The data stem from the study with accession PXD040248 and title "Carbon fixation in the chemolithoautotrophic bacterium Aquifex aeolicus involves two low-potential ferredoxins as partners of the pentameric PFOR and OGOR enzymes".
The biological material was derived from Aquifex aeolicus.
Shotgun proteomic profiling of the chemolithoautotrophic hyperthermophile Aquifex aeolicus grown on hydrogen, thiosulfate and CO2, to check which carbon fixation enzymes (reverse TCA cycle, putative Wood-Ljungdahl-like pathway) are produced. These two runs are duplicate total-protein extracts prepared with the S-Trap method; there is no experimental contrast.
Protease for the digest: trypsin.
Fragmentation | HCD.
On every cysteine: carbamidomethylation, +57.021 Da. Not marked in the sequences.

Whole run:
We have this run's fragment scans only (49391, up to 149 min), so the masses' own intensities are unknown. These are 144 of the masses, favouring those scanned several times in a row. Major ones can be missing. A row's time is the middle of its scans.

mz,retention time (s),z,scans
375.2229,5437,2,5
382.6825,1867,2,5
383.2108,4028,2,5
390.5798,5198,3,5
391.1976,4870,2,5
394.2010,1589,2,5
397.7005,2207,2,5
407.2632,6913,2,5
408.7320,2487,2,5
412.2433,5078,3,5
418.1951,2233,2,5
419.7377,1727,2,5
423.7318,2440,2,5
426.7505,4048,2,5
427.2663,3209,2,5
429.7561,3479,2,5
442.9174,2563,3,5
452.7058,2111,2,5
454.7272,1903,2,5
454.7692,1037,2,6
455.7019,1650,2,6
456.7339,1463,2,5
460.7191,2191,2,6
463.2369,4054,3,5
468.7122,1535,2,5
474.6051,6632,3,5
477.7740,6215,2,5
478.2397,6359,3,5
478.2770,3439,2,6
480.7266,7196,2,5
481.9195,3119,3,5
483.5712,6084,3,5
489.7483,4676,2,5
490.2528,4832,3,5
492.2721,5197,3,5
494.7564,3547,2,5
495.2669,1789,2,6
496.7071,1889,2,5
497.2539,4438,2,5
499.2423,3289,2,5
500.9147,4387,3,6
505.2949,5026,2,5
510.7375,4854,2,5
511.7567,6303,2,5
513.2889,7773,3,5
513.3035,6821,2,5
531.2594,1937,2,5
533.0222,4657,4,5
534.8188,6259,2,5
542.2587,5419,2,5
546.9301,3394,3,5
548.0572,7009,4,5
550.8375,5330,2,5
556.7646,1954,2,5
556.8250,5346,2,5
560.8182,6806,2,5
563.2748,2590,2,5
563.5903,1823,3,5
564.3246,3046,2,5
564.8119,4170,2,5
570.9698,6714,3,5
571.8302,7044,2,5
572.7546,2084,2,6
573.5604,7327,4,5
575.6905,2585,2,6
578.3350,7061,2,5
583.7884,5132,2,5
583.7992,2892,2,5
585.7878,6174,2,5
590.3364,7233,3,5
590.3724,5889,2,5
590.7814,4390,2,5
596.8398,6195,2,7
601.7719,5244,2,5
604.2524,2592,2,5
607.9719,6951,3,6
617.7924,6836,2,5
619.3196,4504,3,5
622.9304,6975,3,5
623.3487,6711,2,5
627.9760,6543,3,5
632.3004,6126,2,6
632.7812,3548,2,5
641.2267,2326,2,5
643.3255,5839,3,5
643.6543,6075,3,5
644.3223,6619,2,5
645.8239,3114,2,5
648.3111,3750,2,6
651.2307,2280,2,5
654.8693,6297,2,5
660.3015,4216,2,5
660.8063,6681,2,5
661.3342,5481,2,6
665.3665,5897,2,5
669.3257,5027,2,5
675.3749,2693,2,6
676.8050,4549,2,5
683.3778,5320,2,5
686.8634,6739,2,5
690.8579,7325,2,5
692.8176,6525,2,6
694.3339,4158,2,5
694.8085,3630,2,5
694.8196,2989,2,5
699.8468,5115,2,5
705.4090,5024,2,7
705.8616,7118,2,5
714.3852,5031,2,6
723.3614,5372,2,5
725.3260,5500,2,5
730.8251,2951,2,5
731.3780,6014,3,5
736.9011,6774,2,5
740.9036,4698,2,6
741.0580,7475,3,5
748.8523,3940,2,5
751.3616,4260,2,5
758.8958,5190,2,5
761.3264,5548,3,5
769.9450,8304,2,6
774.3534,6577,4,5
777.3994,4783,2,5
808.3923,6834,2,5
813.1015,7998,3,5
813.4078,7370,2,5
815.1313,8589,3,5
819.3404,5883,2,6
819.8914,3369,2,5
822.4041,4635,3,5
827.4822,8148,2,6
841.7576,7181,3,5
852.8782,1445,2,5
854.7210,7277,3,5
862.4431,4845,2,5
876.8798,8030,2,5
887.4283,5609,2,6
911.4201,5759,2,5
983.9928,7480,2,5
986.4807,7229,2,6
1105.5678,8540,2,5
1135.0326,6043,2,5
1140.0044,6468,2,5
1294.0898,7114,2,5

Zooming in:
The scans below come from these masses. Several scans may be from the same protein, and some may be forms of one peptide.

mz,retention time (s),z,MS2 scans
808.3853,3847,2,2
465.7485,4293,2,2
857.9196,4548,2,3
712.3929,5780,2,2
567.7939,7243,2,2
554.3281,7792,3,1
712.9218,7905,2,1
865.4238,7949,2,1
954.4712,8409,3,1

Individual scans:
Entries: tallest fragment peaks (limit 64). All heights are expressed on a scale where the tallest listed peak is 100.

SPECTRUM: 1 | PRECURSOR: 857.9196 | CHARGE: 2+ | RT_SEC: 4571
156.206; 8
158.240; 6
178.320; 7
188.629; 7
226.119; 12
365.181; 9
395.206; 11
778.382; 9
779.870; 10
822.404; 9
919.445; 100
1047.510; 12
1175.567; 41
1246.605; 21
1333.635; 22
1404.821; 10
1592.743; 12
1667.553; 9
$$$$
Rank 1: VGPQSAGAQPGPICYGR 99%
Interpreted peaks:
395.21: y3
822.40: y7
919.45: y8
1175.57: y11
1246.61: y12
1333.64: y13
779.87: y15++
1047.51: b12
365.18: b4-NH3
778.38: b9-H2O
226.12: int PQ

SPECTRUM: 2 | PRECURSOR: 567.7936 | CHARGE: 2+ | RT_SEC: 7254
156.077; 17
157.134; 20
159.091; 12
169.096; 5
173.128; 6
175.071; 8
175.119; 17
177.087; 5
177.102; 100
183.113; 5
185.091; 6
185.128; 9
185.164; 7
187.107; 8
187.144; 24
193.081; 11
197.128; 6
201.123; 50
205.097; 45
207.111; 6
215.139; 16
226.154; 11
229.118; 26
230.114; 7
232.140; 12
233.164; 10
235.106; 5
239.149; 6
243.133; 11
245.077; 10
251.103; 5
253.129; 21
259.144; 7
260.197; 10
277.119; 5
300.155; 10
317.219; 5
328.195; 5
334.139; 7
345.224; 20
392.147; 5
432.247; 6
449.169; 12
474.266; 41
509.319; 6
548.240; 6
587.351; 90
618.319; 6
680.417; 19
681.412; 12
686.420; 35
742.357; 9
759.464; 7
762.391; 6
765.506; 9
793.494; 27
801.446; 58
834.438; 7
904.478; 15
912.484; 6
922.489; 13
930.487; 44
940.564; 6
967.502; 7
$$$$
Rank 1: GFEDVIEIGR 99%
Interpreted peaks:
175.12: y1
232.14: y2
345.22: y3
474.27: y4
587.35: y5
686.42: y6
801.45: y7
930.49: y8
205.10: b2
334.14: b3
449.17: b4
548.24: b5
328.20: y3-NH3
912.48: y8-H2O
177.10: a2
215.14: int IE-CO
243.13: int IE
245.08: int ED
277.12: int FE
300.16: int EIG
392.15: int FED

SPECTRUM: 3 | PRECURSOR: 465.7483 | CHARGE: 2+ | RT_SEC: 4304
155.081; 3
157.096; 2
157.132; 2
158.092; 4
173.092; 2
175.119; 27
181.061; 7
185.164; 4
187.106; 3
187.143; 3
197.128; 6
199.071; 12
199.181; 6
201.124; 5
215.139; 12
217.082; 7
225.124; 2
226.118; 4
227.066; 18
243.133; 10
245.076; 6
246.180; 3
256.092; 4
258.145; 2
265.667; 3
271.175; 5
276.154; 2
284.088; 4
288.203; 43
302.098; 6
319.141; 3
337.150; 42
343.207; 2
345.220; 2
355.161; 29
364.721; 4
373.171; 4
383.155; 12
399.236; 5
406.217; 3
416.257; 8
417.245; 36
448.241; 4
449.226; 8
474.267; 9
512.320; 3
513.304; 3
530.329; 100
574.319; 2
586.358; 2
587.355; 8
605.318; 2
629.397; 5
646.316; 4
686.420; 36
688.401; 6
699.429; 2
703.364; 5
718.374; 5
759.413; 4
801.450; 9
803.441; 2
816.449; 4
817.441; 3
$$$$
Compared with scan 2, this peptide measures about 204.09 Da lighter. The peaks in common include scan 2's y1, y4, y5, y6 and y7. Shifted by that mass: that scan's b4 to 245.08 (b2 here).
Rank 1: EDVIEIGR 98%
Interpreted peaks:
175.12: y1
474.27: y4
587.36: y5
686.42: y6
801.45: y7
245.08: b2
158.09: y1-NH3
227.07: b2-H2O
217.08: a2

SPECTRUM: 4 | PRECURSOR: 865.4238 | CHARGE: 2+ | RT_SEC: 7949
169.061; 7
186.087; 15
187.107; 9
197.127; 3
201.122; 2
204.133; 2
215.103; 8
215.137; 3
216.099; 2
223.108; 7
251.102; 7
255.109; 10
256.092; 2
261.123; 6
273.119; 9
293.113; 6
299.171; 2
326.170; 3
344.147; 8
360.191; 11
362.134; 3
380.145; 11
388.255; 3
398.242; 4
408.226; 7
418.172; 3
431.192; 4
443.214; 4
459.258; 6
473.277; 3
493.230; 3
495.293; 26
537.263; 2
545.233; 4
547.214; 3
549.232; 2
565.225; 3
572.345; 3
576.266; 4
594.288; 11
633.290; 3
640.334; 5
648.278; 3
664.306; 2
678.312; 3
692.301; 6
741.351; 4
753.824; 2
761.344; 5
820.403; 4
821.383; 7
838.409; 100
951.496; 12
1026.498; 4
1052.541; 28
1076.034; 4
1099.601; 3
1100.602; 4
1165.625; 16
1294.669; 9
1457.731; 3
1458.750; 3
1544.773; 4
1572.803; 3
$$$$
Rank 1: GQSYEITIPFGENFK 99%
Interpreted peaks:
408.23: y3
537.26: y4
594.29: y5
741.35: y6
838.41: y7
951.50: y8
1052.54: y9
1165.63: y10
1294.67: y11
1457.73: y12
1544.77: y13
186.09: b2
273.12: b3
565.23: b5
678.31: b6
820.40: y7-H2O
821.38: y7-NH3
169.06: b2-NH3
255.11: b3-H2O
256.09: b3-NH3
418.17: b4-H2O
547.21: b5-H2O
761.34: b7-H2O
197.13: int IT-H2O
215.14: int IT
216.10: int QS
223.11: int SY-CO
251.10: int SY
293.11: int YE
362.13: int SYE-H2O
380.15: int SYE
431.19: int PFGE
459.26: int TIPF
493.23: int SYEI
545.23: int PFGEN
692.30: int PFGENF
Apparently also in the isolation window: DVEVVGGVEHPDCVPSIDLGEALGK/3 at m/z 864.43, with y2 204.13, b2 215.10, b3 344.15, y4 388.26, b4 443.21, y11 1099.60

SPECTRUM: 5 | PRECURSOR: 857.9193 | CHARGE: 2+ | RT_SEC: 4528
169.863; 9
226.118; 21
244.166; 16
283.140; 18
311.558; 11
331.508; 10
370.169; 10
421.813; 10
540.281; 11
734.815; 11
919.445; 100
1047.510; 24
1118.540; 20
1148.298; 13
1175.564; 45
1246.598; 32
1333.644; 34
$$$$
The same precursor as scan 1. The peaks in common include scan 1's b12, y8, y11, y12 and y13.
Rank 1: VGPQSAGAQPGPICYGR 90%
Interpreted peaks:
919.45: y8
1118.54: y10
1175.56: y11
1246.60: y12
1333.64: y13
540.28: b6
1047.51: b12
226.12: int PQ
283.14: int GPQ
370.17: int GPQS

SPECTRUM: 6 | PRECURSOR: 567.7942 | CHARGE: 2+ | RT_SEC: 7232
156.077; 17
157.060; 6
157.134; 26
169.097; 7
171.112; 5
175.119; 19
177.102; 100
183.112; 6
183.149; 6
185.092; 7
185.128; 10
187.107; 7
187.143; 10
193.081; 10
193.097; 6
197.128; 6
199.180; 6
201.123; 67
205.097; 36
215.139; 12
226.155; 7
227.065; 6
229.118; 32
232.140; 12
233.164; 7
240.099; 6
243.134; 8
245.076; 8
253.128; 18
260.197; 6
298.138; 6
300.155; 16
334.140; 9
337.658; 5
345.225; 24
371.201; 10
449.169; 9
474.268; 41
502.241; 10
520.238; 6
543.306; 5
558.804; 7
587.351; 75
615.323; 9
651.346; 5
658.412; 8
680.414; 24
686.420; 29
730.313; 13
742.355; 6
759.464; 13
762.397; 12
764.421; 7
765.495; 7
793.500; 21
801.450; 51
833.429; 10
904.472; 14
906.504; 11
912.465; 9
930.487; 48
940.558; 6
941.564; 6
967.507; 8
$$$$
The same precursor as scan 2 and at about the same time. The peaks in common include scan 2's y1, y2, y3, y4, y5, y6, y7 and y8.
Rank 1: GFEDVIEIGR 99%
Interpreted peaks:
175.12: y1
232.14: y2
345.23: y3
474.27: y4
587.35: y5
686.42: y6
801.45: y7
930.49: y8
205.10: b2
334.14: b3
449.17: b4
177.10: a2
171.11: int IG
215.14: int IE-CO
227.07: int ED-H2O
243.13: int IE
245.08: int ED
Apparently also in the isolation window: DLAAFIMSHK/2 at m/z 566.79, with b2 229.12, b3 300.16, y3 371.20, y4 502.24, y6 762.40, y7 833.43, y8 904.47

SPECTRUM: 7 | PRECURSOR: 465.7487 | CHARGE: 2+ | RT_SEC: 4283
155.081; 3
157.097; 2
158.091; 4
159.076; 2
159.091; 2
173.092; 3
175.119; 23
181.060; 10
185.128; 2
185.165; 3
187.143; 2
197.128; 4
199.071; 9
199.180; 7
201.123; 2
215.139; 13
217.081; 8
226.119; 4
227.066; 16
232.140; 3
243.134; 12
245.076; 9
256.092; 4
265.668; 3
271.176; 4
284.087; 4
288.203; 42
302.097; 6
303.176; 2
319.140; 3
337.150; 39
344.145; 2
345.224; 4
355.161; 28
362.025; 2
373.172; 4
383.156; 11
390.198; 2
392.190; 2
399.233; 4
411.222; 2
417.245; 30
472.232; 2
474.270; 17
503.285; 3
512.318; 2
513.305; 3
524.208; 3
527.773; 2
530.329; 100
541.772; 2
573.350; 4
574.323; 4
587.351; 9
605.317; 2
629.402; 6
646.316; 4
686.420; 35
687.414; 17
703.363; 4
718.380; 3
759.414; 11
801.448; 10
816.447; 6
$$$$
The same precursor as scan 3 and at about the same time. Shared peaks include scan 3's b2, y1, y4, y5, y6 and y7.
Rank 1: EDVIEIGR 99%
Interpreted peaks:
175.12: y1
232.14: y2
345.22: y3
474.27: y4
587.35: y5
686.42: y6
801.45: y7
245.08: b2
344.15: b3
158.09: y1-NH3
227.07: b2-H2O
217.08: a2

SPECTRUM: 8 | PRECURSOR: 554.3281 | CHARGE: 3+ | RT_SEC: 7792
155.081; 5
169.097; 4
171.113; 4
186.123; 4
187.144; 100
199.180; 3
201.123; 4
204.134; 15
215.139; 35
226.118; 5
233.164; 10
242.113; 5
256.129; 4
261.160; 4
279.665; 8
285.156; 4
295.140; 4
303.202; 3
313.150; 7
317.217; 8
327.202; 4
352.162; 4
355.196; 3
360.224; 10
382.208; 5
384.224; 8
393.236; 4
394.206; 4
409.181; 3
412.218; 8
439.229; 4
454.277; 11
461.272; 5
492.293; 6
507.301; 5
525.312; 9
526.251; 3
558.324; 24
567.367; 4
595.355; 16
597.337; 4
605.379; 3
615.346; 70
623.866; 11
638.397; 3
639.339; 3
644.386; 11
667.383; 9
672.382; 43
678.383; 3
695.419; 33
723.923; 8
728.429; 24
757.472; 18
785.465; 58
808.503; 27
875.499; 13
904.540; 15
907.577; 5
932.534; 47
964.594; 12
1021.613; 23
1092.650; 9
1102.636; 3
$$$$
Rank 1: TILSGPAGGVIGALHLGK 99%
Interpreted peaks:
204.13: y2
317.22: y3
454.28: y4
638.40: y6
695.42: y7
808.50: y8
907.58: y9
964.59: y10
1021.61: y11
1092.65: y12
595.36: y13++
623.87: y14++
667.38: y15++
723.92: y16++
215.14: b2
186.12: y2-H2O
187.14: a2
155.08: int GP
169.10: int PA
171.11: int IG
201.12: int LS
226.12: int GPA
242.11: int SGP
285.16: int AGGV
313.15: int SGPA
327.20: int GGVI
355.20: int LSGP
382.21: int PAGGV
Apparently also in the isolation window: RPIASFLFLGPTGVGK/3 at m/z 553.99, with y3 303.20, y4 360.22, y5 461.27, b5 525.31, y6 558.32, y7 615.35, b6 672.38, y8 728.43, b7 785.47, y9 875.50, b8 932.53, b10 1102.64

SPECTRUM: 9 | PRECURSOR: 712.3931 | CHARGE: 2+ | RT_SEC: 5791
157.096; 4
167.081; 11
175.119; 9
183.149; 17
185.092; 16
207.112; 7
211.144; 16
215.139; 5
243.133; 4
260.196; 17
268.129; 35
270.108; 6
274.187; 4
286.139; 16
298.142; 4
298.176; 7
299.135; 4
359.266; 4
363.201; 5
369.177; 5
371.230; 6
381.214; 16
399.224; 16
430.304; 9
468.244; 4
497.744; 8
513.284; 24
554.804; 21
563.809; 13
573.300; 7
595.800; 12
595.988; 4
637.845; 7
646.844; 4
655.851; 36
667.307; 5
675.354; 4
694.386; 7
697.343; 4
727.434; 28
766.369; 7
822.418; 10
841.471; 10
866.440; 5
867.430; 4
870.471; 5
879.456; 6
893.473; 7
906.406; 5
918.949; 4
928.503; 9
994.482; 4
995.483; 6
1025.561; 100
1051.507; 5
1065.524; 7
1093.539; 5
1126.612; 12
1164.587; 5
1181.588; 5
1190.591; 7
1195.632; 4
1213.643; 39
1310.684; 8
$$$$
Rank 1: IPSTPSNPAEAVLK 99%
Interpreted peaks:
260.20: y2
359.27: y3
430.30: y4
727.43: y7
841.47: y8
928.50: y9
1025.56: y10
513.28: y10++
1126.61: y11
563.81: y11++
1213.64: y12
1310.68: y13
655.85: y13++
211.14: b2
298.18: b3
399.22: b4
697.34: b7
994.48: b10
1065.52: b11
1164.59: b12
554.80: y11-H2O++
1195.63: y12-H2O
646.84: y13-H2O++
381.21: b4-H2O
183.15: a2
371.23: a4
157.10: int PS-CO
167.08: int PS-H2O
185.09: int PS
268.13: int PST-H2O
286.14: int PST
298.14: int PAE
299.14: int PSN
369.18: int PAEA
468.24: int PAEAV

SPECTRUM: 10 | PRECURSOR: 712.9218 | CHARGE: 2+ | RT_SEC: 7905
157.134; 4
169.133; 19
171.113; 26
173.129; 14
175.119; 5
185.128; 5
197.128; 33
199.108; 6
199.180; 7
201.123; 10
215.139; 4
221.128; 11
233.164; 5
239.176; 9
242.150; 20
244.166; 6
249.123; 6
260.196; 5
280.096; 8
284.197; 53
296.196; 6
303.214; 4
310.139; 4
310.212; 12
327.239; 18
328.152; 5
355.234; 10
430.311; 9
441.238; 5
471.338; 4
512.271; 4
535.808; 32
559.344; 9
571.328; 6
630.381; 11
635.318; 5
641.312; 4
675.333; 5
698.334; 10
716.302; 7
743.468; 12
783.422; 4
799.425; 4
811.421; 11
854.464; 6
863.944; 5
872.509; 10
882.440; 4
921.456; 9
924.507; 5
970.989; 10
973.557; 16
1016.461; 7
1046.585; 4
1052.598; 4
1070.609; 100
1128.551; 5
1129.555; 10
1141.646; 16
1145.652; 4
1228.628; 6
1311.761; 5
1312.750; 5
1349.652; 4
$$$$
Rank 1: IGLAPTELAEGIIK 99%
Interpreted peaks:
260.20: y2
559.34: y5
630.38: y6
743.47: y7
872.51: y8
973.56: y9
1070.61: y10
535.81: y10++
1141.65: y11
571.33: y11++
1311.76: y13
171.11: b2
284.20: b3
355.23: b4
1052.60: y10-H2O
327.24: a4
157.13: int LA-CO
185.13: int LA
199.11: int PT
242.15: int GLA
310.14: int PTE-H2O
328.15: int PTE
441.24: int PTEL
512.27: int PTELA
641.31: int PTELAE

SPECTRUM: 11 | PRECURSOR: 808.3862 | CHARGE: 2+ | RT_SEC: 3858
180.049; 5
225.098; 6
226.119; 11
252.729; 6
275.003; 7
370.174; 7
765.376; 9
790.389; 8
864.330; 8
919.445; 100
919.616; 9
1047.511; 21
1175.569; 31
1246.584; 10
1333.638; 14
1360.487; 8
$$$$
Against scan 5, the neutral mass is about 99.07 Da lighter. Shared peaks include that scan's y8, y11 and y13.
Rank 1: GPQSAGAQPGPICYGR 90%
Interpreted peaks:
765.38: y6
919.45: y8
1047.51: y9
1175.57: y11
1333.64: y13
370.17: b4
226.12: int PQ

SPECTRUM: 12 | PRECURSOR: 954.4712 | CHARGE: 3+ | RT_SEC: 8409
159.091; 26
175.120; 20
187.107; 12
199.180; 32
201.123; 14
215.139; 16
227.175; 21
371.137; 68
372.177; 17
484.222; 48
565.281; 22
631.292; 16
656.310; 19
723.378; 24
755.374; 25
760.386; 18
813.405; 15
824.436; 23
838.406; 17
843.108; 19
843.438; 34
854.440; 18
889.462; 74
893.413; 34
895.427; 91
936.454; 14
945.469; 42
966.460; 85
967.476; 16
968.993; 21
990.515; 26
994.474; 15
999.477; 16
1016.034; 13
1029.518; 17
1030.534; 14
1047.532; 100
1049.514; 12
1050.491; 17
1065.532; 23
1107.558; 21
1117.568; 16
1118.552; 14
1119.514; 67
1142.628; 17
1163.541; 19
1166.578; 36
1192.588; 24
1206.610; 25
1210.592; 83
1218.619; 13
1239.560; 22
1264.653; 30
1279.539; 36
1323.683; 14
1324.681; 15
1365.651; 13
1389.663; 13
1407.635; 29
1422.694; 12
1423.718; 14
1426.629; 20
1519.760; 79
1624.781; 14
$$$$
Rank 1: LITFDMGGTSTDVSLIYGTPNITTESK 90%
Interpreted peaks:
565.28: y5
889.46: y8
990.52: y9
1047.53: y10
1210.59: y11
1323.68: y12
227.18: b2
936.45: b9
1239.56: b12
1029.52: y10-H2O
1192.59: y11-H2O
1365.65: y26-H2O++
1407.64: b14-H2O
199.18: a2
1324.68: y12 M+1

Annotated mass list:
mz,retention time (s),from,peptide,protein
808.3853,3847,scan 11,GPQSAGAQPGPICYGR,hyuA
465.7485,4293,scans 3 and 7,EDVIEIGR,hyuA
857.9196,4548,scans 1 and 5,VGPQSAGAQPGPICYGR,hyuA
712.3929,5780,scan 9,IPSTPSNPAEAVLK,hyuA
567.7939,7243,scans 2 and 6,GFEDVIEIGR,hyuA
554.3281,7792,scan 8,TILSGPAGGVIGALHLGK,hyuA
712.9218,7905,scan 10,IGLAPTELAEGIIK,hyuA
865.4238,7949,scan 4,GQSYEITIPFGENFK,hyuA
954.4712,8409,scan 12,LITFDMGGTSTDVSLIYGTPNITTESK,hyuA

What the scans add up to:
- Scans 1, 2, 3, 4, 5, 6, 7, 8, 9, 10, 11 and 12: 9 peptides of N-methylhydantoinase A (hyuA, O66925). These scans cover residues 29-42, 81-90, 247-264, 271-297, 331-347, 392-405 and 530-544 of its 660 residues.